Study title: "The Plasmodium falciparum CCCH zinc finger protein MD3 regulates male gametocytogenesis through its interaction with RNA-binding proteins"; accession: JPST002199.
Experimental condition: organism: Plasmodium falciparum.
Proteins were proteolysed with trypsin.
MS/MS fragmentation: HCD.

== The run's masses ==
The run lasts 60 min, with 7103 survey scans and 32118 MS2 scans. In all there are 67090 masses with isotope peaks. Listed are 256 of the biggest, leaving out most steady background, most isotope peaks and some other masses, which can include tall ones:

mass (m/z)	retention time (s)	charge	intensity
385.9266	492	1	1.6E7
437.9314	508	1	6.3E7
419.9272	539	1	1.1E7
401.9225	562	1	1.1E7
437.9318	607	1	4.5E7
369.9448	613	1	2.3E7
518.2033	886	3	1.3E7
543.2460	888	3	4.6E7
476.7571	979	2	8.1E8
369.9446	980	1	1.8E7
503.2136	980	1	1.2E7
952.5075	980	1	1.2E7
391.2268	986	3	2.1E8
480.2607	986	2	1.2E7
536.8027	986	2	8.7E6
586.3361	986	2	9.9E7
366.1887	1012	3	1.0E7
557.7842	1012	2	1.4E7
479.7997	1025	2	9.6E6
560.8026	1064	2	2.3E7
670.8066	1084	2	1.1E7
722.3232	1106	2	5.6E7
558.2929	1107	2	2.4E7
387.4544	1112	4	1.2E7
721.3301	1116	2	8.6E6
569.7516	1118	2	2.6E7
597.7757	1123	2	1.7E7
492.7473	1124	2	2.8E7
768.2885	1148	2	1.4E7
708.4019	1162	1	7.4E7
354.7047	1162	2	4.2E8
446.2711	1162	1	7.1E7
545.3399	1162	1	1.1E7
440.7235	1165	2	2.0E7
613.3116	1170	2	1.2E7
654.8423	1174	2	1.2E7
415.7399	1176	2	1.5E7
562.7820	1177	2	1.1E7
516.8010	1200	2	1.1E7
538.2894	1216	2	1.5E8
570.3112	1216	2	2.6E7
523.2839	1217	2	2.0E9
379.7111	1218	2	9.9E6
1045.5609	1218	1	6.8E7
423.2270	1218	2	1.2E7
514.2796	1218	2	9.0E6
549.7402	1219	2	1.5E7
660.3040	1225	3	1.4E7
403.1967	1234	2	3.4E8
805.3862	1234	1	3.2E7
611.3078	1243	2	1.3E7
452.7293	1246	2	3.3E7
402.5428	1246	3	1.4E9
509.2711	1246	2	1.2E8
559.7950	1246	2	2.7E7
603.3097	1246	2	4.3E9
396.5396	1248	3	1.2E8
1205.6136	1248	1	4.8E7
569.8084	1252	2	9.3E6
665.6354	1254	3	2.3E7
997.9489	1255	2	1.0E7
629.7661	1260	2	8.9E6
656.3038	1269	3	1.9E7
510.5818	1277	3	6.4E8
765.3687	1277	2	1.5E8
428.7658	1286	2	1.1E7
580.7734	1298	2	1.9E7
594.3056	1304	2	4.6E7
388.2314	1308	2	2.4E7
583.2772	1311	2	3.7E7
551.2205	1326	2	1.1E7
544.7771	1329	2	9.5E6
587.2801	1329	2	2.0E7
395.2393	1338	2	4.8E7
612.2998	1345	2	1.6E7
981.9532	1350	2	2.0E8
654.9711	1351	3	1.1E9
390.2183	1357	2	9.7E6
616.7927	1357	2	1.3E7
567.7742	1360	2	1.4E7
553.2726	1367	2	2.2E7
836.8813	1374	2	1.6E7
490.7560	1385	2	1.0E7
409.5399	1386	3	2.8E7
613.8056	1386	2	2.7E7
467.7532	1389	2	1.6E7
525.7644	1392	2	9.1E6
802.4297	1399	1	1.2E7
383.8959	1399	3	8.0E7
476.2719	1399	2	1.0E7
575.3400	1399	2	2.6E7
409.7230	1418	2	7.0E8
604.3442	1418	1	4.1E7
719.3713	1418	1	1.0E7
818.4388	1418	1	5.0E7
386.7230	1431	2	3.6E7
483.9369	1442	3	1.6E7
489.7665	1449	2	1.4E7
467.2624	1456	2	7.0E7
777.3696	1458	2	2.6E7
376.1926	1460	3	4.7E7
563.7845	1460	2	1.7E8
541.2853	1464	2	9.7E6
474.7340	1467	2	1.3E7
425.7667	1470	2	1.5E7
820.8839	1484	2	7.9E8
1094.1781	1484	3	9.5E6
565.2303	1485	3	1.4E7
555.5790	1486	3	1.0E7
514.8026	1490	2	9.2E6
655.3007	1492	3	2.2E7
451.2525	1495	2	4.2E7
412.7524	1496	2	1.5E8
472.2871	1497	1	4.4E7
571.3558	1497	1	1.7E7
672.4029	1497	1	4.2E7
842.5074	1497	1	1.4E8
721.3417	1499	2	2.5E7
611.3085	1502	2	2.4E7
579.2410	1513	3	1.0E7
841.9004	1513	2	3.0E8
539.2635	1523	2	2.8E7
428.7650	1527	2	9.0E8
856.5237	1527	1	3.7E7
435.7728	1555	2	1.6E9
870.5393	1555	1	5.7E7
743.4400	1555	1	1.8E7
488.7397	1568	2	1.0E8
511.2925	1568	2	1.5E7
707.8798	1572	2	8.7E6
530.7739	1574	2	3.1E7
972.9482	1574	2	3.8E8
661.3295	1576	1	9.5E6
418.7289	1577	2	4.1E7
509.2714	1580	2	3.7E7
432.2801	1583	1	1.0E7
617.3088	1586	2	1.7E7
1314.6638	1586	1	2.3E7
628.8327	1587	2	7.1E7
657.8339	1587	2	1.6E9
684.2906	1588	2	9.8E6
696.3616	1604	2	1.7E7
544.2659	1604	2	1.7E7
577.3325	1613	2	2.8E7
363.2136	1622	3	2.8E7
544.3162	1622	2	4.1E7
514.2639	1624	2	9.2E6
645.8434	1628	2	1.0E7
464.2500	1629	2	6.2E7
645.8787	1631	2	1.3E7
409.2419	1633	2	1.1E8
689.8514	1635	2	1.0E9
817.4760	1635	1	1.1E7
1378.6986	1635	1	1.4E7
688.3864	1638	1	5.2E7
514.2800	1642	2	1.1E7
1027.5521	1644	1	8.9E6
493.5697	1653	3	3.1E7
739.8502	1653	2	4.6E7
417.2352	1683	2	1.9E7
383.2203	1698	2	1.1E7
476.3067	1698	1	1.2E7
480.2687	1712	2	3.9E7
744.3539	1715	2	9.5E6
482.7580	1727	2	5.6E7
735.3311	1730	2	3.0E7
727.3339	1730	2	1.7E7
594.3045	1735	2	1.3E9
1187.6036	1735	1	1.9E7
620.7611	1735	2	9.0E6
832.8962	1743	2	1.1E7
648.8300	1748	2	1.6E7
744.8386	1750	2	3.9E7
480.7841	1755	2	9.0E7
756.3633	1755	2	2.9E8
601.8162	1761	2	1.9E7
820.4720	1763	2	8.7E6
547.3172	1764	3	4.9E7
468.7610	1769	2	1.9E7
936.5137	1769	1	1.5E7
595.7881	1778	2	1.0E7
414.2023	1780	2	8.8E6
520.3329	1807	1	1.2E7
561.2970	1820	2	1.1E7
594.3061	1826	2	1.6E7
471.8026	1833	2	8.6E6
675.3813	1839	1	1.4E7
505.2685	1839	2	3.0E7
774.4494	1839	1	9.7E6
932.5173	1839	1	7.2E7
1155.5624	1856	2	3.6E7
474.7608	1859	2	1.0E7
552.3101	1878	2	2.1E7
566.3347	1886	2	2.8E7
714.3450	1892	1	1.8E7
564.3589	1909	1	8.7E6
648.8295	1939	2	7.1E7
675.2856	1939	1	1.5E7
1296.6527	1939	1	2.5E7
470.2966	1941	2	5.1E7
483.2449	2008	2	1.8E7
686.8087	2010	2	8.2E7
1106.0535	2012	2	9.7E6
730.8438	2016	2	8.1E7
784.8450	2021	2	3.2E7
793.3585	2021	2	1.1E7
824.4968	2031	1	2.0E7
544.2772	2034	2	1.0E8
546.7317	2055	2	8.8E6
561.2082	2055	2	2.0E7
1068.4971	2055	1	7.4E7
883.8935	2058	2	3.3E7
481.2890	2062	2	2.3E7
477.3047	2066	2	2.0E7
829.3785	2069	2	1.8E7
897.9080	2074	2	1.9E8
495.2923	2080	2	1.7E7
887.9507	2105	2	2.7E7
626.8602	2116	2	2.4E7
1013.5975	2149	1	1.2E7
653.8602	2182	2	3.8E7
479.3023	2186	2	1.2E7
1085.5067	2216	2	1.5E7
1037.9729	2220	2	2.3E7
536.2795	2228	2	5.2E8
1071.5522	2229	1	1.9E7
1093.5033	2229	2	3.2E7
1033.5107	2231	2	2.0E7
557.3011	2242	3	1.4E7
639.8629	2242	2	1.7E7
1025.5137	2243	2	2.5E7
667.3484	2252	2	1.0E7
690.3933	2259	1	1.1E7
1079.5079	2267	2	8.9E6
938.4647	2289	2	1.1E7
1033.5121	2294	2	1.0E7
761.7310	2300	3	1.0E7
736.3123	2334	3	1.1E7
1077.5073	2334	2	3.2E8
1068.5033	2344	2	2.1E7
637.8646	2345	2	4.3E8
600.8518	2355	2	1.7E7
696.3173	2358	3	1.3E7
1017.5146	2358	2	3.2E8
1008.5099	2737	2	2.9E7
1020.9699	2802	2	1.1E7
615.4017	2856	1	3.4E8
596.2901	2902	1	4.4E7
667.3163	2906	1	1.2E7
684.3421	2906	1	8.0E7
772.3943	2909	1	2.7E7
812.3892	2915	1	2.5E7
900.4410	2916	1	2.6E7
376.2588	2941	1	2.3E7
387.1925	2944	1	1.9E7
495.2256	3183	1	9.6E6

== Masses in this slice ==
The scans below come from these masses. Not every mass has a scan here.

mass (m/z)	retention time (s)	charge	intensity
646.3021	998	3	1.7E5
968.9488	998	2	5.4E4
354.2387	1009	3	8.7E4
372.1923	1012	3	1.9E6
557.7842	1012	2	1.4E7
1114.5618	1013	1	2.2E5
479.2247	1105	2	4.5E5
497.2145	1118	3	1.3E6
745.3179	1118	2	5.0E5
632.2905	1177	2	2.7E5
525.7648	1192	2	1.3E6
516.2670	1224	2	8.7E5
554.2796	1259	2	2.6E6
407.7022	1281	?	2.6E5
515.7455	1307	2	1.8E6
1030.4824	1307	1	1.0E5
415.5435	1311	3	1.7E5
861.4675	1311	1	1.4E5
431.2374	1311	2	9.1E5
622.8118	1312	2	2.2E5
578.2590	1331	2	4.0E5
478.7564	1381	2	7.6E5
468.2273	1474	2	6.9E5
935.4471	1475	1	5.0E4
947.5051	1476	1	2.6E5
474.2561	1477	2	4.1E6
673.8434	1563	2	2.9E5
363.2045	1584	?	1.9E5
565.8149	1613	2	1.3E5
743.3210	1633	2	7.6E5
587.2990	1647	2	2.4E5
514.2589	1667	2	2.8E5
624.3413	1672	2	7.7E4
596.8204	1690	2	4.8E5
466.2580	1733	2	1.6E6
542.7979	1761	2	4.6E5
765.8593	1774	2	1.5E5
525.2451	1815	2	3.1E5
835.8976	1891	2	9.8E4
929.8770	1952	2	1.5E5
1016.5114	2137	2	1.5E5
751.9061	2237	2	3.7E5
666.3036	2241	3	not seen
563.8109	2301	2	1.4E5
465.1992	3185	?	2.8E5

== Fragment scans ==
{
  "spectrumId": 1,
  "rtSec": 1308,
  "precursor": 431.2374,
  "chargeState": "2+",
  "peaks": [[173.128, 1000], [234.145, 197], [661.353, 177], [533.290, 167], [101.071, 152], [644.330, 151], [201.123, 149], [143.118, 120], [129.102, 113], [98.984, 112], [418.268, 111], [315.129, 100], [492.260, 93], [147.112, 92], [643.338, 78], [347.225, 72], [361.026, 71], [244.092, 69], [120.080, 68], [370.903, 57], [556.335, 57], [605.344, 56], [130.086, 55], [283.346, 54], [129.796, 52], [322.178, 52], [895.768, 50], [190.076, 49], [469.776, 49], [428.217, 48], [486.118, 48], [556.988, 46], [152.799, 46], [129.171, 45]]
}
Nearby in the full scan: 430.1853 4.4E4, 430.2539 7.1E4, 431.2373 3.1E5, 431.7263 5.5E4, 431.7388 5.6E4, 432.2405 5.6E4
Sequence: SLQDALSK (prob. 0.99)
Annotation:
101.071	immonium Q
129.102	y1-H2O
130.086	y1-NH3
147.112	y1
173.128	a2
201.123	b2
234.145	y2
244.092	QD internal
315.129	QDA internal
322.178	y6-H2O++
347.225	y3
418.268	y4
428.217	LQDA internal
533.290	y5
643.338	y6-H2O
644.330	y6-NH3
661.353	y6

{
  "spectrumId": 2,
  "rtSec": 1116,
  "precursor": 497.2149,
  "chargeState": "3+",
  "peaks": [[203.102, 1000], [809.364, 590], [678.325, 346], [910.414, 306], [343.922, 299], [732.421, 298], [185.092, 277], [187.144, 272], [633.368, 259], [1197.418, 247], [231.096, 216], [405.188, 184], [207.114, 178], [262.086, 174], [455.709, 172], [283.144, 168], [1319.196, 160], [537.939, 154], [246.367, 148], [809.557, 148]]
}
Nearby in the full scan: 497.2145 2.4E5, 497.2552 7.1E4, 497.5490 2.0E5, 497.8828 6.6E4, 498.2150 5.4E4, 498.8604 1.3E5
Sequence: TEDSFTMC(cam)ENKK (prob. 0.90)
Annotation:
203.102	a2
231.096	b2
405.188	y6++
455.709	y7++
678.325	y5
809.364	y6
910.414	y7
1197.418	b10-H2O

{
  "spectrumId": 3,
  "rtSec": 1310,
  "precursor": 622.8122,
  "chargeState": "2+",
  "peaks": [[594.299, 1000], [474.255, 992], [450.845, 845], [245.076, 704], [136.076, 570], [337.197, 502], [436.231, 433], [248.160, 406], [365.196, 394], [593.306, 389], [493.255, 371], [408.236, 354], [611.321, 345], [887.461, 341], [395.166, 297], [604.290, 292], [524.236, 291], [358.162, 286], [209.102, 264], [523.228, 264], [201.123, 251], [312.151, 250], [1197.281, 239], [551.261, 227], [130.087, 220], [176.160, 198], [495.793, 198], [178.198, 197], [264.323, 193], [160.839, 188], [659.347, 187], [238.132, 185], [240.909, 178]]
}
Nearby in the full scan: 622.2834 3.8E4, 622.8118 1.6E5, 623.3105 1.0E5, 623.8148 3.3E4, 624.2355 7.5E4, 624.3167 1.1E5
Sequence: EDIYIHPETK (prob. 0.99)
Annotation:
130.087	y1-NH3
136.076	immonium Y
245.076	b2
248.160	y2
358.162	b3
474.255	y4
593.306	y5-H2O
887.461	y7

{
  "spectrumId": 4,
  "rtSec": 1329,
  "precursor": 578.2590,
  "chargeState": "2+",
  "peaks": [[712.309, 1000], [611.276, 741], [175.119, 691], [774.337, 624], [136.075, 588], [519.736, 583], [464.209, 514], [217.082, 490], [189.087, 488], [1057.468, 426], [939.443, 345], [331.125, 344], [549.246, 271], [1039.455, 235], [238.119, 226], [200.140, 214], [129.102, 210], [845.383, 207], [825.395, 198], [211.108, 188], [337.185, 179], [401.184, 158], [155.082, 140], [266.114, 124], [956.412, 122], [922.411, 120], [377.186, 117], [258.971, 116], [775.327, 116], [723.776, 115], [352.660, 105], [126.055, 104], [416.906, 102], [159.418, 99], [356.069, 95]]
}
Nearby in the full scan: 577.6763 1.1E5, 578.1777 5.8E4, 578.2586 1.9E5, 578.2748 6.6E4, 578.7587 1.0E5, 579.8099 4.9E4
Sequence: SENIYENMR (prob. 0.99)
Annotation:
136.075	immonium Y
175.119	y1
189.087	a2
217.082	b2
331.125	b3
549.246	y4
712.309	y5
825.395	y6
922.411	y7-NH3
939.443	y7

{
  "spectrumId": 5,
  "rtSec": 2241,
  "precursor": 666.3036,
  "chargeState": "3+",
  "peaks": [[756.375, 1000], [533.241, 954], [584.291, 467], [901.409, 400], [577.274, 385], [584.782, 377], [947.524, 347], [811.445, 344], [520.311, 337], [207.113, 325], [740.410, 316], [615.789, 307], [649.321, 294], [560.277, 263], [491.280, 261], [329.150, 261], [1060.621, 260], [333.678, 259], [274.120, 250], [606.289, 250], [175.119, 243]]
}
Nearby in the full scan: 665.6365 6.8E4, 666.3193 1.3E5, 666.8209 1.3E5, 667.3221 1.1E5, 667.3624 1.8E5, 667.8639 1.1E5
Sequence: unassigned

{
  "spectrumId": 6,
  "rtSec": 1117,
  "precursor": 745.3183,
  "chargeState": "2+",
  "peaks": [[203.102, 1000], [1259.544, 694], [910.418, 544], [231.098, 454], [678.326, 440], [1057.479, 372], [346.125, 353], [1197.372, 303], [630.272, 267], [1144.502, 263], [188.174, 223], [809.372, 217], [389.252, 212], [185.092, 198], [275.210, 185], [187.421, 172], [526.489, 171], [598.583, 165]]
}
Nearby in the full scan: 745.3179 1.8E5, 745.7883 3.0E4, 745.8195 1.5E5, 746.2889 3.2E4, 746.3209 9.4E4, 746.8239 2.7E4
Same neutral mass as scan 2, at another charge and at about the same time. Recurring here: scan 2's b2, y5, y6 and y7.
Sequence: TEDSFTMC(cam)ENKK (prob. 0.99)
Annotation:
203.102	a2
231.098	b2
275.210	y2
346.125	b3
389.252	y3
630.272	y10++
678.326	y5
809.372	y6
910.418	y7
1057.479	y8
1144.502	y9
1259.544	y10

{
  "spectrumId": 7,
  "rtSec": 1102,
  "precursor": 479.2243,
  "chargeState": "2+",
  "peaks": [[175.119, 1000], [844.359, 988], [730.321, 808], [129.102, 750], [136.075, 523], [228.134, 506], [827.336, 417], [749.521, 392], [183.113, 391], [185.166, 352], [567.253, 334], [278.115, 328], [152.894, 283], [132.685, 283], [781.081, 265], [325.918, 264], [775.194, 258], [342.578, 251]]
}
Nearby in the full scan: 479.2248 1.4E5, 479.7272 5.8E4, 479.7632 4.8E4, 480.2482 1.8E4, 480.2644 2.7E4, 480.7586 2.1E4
Sequence: INYNYDR (prob. 0.99)
Annotation:
136.075	immonium Y
175.119	y1
228.134	b2
278.115	NY internal
567.253	y4
730.321	y5
827.336	y6-NH3
844.359	y6

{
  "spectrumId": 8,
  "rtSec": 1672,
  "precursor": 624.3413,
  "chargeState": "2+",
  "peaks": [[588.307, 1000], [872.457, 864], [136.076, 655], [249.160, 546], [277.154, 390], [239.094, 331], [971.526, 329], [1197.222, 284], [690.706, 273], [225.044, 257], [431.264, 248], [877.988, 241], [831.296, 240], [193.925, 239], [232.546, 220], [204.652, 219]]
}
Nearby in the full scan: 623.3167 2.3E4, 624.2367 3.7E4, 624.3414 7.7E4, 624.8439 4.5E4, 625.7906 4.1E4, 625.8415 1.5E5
Sequence: LYVGNIPGSATR (prob. 0.90)
Annotation:
136.076	immonium Y
249.160	a2
277.154	b2
588.307	y6
872.457	y9
971.526	y10

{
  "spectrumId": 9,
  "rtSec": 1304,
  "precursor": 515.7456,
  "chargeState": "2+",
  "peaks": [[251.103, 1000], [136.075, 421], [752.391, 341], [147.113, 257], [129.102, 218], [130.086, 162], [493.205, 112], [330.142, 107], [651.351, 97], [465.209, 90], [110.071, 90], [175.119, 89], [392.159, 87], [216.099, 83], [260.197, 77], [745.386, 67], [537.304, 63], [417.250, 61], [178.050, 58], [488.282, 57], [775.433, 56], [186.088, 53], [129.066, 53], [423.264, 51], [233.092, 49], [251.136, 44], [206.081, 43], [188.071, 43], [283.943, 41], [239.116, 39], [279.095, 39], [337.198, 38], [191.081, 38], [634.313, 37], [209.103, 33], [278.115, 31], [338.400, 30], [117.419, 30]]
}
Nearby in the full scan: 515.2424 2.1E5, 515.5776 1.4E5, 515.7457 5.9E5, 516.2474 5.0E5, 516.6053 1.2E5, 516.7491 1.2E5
Sequence: DYTNNYIK (prob. 0.99)
Annotation:
129.102	y1-H2O
130.086	y1-NH3
136.075	immonium Y
147.113	y1
216.099	TN internal
251.103	a2
260.197	y2
278.115	NY internal
279.095	b2
330.142	TNN internal
392.159	NNY internal
423.264	y3
493.205	YTNN internal
537.304	y4
634.313	y5-NH3
651.351	y5
752.391	y6

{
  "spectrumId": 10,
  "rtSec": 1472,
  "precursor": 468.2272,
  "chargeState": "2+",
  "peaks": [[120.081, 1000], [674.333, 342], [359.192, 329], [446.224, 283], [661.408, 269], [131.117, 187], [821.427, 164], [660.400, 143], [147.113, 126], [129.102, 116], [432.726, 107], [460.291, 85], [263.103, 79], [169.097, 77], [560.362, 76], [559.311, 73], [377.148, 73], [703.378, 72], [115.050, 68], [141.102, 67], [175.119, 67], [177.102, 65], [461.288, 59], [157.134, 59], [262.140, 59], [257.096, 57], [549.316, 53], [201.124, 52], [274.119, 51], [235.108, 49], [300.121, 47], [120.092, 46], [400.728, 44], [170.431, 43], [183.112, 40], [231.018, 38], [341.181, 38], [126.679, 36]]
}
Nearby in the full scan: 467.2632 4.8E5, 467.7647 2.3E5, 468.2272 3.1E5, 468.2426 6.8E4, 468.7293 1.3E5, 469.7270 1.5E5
Sequence: GGFDISPDK (prob. 0.99)
Annotation:
115.050	b2
120.081	immonium F
129.102	y1-H2O
147.113	y1
183.112	IS-H2O internal
201.124	IS internal
235.108	FD-CO internal
262.140	y2
263.103	FD internal
300.121	SPD internal
341.181	y3-H2O
359.192	y3
377.148	b4
446.224	y4
559.311	y5
674.333	y6

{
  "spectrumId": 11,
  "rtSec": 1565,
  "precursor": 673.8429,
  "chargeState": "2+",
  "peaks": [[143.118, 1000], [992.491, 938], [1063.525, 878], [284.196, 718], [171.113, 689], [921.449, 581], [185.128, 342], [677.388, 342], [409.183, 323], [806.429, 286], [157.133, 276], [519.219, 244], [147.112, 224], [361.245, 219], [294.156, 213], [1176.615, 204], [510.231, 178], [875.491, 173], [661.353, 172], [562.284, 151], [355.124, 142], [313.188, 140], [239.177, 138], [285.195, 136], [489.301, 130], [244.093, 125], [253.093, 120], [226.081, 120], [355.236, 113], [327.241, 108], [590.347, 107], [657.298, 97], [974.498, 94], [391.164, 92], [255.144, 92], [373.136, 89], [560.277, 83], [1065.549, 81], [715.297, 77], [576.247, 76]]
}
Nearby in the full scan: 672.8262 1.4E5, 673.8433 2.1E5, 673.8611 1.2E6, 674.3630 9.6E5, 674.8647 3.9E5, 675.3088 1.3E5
Sequence: ENEVTLVSNDVK (prob. 0.90)
Annotation:
147.112	y1
226.081	b2-H2O
244.093	b2
355.124	b3-H2O
373.136	b3
562.284	y5
661.353	y6
875.491	y8
Another precursor seems to contribute: GILAADESTQTIK, 2+, precursor 673.86. Ions: b2 171.113, b3 284.196, b4 355.236, y3 361.245, y4 489.301, y5 590.347, y6 677.388, y7 806.429, y8 921.449, y9 992.491, y10 1063.525, y11 1176.615

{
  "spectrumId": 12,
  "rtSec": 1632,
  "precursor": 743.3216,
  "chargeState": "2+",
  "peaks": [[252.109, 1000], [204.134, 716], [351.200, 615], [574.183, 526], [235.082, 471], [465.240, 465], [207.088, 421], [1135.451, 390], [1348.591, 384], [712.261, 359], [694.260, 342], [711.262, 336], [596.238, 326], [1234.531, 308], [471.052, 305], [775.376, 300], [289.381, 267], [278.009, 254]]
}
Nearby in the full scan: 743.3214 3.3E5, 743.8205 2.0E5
Sequence: HNTNEDYFNFGK (prob. 0.99)
Annotation:
204.134	y2
235.082	b2-NH3
252.109	b2
351.200	y3
465.240	y4
596.238	b5
711.262	b6
775.376	y6
1135.451	b9
1234.531	y10
1348.591	y11

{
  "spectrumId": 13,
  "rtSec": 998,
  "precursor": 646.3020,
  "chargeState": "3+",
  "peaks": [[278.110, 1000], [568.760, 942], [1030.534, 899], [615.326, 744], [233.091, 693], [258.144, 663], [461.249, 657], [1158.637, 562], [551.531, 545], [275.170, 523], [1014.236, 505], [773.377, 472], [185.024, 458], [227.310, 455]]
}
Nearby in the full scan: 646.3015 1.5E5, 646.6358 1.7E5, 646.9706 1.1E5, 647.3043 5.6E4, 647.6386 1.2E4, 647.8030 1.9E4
Sequence: YNNSNDAQGGNKNVWQK (prob. 0.90)
Annotation:
258.144	y2-NH3
275.170	y2
278.110	b2
461.249	y3
615.326	y11++
773.377	y14++
1030.534	y9

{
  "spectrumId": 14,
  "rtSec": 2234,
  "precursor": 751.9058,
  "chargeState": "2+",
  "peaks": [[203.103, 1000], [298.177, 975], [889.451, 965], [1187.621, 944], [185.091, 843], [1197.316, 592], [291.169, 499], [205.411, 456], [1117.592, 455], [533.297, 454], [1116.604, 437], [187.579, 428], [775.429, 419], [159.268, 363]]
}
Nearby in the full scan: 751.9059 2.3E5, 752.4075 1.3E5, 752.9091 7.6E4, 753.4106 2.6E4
Sequence: TTIANINELIEGSK (prob. 0.99)
Annotation:
185.091	b2-H2O
203.103	b2
291.169	y3
298.177	b3-H2O
533.297	y5
775.429	y7
889.451	y8
1116.604	y10
1187.621	y11

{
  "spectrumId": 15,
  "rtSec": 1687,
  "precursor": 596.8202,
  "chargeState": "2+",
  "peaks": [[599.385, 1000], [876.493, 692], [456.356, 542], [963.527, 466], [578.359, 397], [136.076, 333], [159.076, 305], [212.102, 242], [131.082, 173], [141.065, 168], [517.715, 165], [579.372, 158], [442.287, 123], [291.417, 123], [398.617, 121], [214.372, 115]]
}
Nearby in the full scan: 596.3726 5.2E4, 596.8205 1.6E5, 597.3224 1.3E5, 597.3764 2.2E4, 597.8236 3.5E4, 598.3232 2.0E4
Sequence: ASASGGYPLTLR (prob. 0.90)
Annotation:
131.082	a2
136.076	immonium Y
141.065	b2-H2O
159.076	b2
212.102	b3-H2O
599.385	y5
876.493	y8
963.527	y9

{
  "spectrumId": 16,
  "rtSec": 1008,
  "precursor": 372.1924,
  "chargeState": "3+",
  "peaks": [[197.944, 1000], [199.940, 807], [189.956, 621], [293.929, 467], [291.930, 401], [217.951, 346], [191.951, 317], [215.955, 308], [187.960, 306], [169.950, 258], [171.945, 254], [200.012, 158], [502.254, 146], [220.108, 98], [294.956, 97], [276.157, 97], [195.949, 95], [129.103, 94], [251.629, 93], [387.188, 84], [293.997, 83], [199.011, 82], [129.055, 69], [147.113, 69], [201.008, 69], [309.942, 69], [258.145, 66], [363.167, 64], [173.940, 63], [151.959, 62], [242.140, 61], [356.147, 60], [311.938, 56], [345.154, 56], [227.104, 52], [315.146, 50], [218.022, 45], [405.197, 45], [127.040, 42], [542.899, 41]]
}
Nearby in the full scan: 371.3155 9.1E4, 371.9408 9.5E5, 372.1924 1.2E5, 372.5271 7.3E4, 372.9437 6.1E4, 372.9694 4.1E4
Sequence: LDAEIAPEEK (prob. 0.90)
Annotation:
129.103	y1-H2O
147.113	y1
251.629	y4++
258.145	y2-H2O
276.157	y2
387.188	y3-H2O
405.197	y3
502.254	y4

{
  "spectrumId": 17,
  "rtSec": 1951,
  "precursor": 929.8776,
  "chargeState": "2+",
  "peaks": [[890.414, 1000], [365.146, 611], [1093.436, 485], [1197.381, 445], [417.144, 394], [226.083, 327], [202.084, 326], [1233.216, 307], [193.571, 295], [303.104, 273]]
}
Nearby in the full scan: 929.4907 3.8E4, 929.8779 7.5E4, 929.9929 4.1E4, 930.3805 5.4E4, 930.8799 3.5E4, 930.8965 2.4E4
Sequence: (ac)-MENYSVYSC(cam)NYQMK (prob. 0.60)
Annotation:
303.104	b2
365.146	NYS internal
417.144	b3
1093.436	y8

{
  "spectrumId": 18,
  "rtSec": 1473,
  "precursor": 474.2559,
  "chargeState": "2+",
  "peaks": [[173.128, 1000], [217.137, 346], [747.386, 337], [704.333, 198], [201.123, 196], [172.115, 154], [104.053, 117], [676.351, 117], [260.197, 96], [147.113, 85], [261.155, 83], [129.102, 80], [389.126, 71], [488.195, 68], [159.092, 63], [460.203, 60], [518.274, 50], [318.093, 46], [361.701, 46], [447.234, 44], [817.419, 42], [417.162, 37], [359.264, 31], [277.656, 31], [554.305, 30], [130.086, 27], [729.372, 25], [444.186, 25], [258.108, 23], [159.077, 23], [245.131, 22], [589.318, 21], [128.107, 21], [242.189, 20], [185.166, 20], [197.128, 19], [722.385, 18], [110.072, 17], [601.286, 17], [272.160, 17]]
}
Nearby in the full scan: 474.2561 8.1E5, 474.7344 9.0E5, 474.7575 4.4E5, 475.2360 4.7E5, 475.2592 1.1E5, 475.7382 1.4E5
Sequence: SLASDDVLK (prob. 0.99)
Annotation:
129.102	y1-H2O
130.086	y1-NH3
147.113	y1
159.077	AS internal
173.128	a2
201.123	b2
260.197	y2
272.160	b3
318.093	SDD internal
359.264	y3
417.162	SDDV internal
589.318	y5
676.351	y6
729.372	y7-H2O
747.386	y7
Another precursor seems to contribute: MIGEAWNK, 2+, precursor 474.73. Ions: b2 245.131, y2 261.155, y3 447.234, y4 518.274, y6 704.333, y7 817.419

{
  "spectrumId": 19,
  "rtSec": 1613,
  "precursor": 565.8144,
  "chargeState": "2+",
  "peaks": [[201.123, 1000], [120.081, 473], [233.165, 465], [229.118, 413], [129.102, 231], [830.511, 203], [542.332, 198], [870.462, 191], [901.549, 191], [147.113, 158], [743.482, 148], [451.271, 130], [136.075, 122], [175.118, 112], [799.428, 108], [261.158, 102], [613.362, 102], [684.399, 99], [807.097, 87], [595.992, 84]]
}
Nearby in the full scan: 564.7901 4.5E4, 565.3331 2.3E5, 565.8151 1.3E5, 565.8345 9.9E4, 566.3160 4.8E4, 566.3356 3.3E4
Sequence: FIADAAPNAIK (prob. 0.98)
Annotation:
120.081	immonium F
129.102	y1-H2O
147.113	y1
233.165	a2
261.158	b2
542.332	y5
613.362	y6
684.399	y7
799.428	y8
870.462	y9

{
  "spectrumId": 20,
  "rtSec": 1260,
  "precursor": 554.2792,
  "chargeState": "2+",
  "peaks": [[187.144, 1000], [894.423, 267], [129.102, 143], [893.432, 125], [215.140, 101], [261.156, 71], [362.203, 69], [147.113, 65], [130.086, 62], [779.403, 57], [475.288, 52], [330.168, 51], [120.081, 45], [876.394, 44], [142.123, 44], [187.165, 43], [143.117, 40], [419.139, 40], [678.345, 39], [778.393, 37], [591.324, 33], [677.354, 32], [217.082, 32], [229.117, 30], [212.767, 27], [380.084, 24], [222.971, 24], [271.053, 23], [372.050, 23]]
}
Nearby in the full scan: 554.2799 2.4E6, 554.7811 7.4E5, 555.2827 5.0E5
Sequence: TIDTSDLTNK (prob. 0.99)
Annotation:
129.102	y1-H2O
130.086	y1-NH3
147.113	y1
187.144	a2
215.140	b2
217.082	DT internal
261.156	y2
330.168	b3
362.203	y3
419.139	DTSD internal
475.288	y4
677.354	y6
778.393	y7
876.394	y8-NH3
893.432	y8

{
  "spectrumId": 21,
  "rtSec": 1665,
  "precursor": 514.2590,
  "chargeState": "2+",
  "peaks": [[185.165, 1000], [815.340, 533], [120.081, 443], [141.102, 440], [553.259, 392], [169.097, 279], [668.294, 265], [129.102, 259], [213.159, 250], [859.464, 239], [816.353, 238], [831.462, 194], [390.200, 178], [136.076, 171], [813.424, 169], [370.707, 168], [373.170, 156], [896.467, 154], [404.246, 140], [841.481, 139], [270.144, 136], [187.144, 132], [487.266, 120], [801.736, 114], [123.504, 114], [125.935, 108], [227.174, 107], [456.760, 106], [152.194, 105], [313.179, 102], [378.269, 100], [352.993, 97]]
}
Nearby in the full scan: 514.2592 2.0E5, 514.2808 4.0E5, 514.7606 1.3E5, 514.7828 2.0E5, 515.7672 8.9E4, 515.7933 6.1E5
Sequence: VLFDYNEK (prob. 0.98)
Annotation:
120.081	immonium F
129.102	y1-H2O
136.076	immonium Y
185.165	a2
213.159	b2
373.170	y3-NH3
390.200	y3
553.259	y4
668.294	y5

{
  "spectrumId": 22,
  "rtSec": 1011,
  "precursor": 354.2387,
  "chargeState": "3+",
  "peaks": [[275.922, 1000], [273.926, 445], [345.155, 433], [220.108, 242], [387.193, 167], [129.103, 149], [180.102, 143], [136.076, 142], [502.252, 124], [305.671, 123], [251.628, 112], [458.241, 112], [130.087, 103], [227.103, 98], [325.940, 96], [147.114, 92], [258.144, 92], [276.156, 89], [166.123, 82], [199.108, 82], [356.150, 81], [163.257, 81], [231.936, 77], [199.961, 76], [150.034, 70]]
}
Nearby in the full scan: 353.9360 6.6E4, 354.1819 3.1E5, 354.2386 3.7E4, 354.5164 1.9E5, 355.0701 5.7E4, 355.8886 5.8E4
Sequence: unidentified

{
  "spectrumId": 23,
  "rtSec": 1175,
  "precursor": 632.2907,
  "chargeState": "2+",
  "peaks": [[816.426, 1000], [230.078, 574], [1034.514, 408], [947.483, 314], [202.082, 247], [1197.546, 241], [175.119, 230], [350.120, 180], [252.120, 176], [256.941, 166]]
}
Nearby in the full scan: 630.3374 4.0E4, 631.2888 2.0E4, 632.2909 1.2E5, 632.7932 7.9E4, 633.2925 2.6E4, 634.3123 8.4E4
Sequence: NDSMSNNNLVR (prob. 0.90)
Annotation:
175.119	y1
202.082	a2
230.078	b2
816.426	y7
947.483	y8
1034.514	y9

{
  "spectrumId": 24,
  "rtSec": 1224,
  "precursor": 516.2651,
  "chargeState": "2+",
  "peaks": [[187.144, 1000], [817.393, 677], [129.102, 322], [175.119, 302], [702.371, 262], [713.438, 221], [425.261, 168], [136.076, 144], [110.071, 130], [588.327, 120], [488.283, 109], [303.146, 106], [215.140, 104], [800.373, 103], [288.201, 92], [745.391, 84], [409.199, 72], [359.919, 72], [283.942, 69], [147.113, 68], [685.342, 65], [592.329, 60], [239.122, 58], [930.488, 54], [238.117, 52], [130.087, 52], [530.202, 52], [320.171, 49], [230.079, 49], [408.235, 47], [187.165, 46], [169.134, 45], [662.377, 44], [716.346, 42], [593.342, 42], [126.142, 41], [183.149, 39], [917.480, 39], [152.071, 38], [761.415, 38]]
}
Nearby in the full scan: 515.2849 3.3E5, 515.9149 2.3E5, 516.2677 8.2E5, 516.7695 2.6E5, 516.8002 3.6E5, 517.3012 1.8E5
Sequence: TLDNYHLR (prob. 0.99)
Annotation:
110.071	immonium H
136.076	immonium Y
175.119	y1
187.144	a2
215.140	b2
230.079	DN internal
288.201	y2
408.235	y3-NH3
409.199	y6++
425.261	y3
530.202	DNYH internal
588.327	y4
685.342	y5-NH3
702.371	y5
800.373	y6-NH3
817.393	y6
930.488	y7

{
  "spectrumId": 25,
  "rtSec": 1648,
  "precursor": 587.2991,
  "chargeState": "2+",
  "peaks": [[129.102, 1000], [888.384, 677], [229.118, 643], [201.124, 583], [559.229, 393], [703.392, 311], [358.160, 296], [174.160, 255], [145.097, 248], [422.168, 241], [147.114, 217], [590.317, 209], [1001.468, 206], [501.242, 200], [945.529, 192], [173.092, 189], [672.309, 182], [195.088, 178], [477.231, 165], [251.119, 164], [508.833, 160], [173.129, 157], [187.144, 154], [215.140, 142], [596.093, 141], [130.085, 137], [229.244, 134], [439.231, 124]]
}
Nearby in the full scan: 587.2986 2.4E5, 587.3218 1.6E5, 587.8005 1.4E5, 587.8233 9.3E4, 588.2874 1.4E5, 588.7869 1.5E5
Sequence: none found

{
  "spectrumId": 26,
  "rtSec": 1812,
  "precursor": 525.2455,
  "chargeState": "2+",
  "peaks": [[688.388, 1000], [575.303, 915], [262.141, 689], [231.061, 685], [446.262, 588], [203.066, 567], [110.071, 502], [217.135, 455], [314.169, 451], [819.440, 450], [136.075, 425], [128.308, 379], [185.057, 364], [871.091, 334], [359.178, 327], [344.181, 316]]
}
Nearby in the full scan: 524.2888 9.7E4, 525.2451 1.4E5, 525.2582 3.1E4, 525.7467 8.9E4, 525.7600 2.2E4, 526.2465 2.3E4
Sequence: DDMLEAIDK (prob. 0.99)
Annotation:
203.066	a2
231.061	b2
262.141	y2
314.169	LEA internal
446.262	y4
575.303	y5
688.388	y6
819.440	y7

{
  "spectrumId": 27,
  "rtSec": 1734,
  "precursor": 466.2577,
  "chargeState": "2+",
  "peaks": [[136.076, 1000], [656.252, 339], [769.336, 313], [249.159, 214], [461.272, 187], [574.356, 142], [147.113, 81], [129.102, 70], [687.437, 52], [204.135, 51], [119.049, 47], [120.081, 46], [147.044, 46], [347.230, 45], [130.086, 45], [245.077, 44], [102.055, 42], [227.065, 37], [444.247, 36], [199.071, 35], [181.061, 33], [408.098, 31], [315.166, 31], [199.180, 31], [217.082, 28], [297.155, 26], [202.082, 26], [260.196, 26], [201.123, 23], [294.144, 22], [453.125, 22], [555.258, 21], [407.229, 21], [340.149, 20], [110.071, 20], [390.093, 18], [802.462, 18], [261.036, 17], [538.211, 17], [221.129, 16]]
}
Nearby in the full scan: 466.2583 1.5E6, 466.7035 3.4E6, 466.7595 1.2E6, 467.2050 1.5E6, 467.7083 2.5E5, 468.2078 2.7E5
Sequence: EDLINSLK (prob. 0.99)
Annotation:
102.055	a1
129.102	y1-H2O
130.086	y1-NH3
147.113	y1
217.082	a2
227.065	b2-H2O
245.077	b2
260.196	y2
297.155	INS-H2O internal
315.166	INS internal
340.149	b3-H2O
347.230	y3
444.247	y4-NH3
461.272	y4
574.356	y5
687.437	y6
802.462	y7

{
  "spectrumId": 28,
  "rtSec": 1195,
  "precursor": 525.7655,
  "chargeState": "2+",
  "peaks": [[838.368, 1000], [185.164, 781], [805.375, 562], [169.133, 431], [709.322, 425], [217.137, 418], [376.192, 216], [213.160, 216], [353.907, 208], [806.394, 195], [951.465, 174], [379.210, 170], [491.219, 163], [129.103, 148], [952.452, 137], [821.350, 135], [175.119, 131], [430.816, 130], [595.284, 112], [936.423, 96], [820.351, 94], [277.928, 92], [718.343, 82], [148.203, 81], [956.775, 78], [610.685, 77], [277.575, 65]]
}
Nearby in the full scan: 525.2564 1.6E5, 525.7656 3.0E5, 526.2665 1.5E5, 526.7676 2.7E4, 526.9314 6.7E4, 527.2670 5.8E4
Sequence: VIENSEGFR (prob. 0.99)
Annotation:
175.119	y1
185.164	a2
213.160	b2
379.210	y3
491.219	y4-NH3
595.284	y5
709.322	y6
820.351	y7-H2O
821.350	y7-NH3
838.368	y7
951.465	y8

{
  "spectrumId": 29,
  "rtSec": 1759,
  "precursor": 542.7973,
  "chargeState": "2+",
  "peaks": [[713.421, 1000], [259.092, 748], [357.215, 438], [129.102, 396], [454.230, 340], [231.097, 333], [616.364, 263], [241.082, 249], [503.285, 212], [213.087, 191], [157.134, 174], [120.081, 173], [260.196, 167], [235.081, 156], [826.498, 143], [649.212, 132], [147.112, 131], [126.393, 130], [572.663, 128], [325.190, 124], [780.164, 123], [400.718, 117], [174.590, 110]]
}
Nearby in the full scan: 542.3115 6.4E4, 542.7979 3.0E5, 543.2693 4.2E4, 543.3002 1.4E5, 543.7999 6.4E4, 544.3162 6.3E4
Sequence: EEIPINELK (prob. 0.99)
Annotation:
129.102	y1-H2O
147.112	y1
231.097	a2
241.082	b2-H2O
259.092	b2
260.196	y2
357.215	y6++
454.230	PINE internal
503.285	y4
616.364	y5
713.421	y6
826.498	y7

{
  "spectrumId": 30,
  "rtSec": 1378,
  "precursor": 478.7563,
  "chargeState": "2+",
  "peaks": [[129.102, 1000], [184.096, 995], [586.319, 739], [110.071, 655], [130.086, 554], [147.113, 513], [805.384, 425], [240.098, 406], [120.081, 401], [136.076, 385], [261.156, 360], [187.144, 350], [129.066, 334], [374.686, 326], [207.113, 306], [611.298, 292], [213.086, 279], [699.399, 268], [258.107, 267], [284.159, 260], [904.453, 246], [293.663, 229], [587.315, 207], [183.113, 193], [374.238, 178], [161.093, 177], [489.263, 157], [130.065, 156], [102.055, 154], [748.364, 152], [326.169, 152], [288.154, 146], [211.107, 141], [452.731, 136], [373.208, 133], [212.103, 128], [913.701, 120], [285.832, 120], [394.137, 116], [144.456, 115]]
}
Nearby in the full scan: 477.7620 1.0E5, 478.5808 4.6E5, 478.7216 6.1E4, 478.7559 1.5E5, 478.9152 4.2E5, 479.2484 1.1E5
Sequence: EQLPDLNK (prob. 0.99)
Annotation:
102.055	a1
129.102	y1-H2O
130.086	y1-NH3
147.113	y1
240.098	b2-H2O
258.107	b2
261.156	y2
293.663	y5++
326.169	LPD internal
374.238	y3
489.263	y4
586.319	y5
699.399	y6

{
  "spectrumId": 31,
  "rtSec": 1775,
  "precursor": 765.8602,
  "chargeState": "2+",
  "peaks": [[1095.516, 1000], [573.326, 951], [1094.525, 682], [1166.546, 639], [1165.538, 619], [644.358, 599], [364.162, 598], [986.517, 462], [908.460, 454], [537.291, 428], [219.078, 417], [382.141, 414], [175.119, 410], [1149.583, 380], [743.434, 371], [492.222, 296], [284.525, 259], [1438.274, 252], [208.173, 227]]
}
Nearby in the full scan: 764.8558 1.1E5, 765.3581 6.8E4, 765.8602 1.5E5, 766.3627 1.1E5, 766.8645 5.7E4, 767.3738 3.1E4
Sequence: SMYYNEVAPTLDK (prob. 0.99)
Annotation:
219.078	b2
382.141	b3
573.326	y5
644.358	y6
743.434	y7
986.517	y9
1149.583	y10

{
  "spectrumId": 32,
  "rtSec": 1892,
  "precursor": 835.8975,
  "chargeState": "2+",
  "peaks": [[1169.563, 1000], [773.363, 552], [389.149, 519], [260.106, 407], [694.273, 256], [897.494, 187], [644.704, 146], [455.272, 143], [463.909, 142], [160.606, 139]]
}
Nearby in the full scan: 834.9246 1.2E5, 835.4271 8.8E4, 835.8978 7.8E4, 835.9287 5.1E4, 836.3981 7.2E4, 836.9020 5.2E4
Sequence: MQELPEAVPTGDMPR (prob. 0.90)
Annotation:
260.106	b2
389.149	b3
773.363	y7
1169.563	y11

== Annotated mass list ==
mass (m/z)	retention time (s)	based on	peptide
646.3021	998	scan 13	YNNSNDAQGGNKNVWQK
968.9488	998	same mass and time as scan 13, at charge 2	YNNSNDAQGGNKNVWQK
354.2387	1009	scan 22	no label
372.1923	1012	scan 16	LDAEIAPEEK
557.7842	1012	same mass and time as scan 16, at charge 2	LDAEIAPEEK
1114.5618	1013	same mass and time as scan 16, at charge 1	LDAEIAPEEK
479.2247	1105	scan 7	INYNYDR
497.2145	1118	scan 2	TEDSFTMC(cam)ENKK
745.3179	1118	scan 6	TEDSFTMC(cam)ENKK
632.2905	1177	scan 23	NDSMSNNNLVR
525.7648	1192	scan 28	VIENSEGFR
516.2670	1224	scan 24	TLDNYHLR
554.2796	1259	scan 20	TIDTSDLTNK
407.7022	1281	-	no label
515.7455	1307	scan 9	DYTNNYIK
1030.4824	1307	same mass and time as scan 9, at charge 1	DYTNNYIK
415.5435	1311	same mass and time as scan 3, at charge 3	EDIYIHPETK
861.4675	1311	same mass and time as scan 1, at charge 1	SLQDALSK
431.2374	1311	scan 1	SLQDALSK
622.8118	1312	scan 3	EDIYIHPETK
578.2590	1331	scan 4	SENIYENMR
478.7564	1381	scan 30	EQLPDLNK
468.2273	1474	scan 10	GGFDISPDK
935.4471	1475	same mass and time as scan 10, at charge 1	GGFDISPDK
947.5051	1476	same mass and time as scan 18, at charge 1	SLASDDVLK
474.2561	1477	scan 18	SLASDDVLK
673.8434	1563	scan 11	ENEVTLVSNDVK
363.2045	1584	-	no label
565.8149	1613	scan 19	FIADAAPNAIK
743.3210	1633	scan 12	HNTNEDYFNFGK
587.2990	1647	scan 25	no label
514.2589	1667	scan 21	VLFDYNEK
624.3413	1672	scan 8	LYVGNIPGSATR
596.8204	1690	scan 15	ASASGGYPLTLR
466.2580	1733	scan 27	EDLINSLK
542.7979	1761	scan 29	EEIPINELK
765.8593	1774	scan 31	SMYYNEVAPTLDK
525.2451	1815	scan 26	DDMLEAIDK
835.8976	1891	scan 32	MQELPEAVPTGDMPR
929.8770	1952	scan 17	(ac)-MENYSVYSC(cam)NYQMK (uncertain)
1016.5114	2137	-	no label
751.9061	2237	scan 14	TTIANINELIEGSK
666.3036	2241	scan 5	no label
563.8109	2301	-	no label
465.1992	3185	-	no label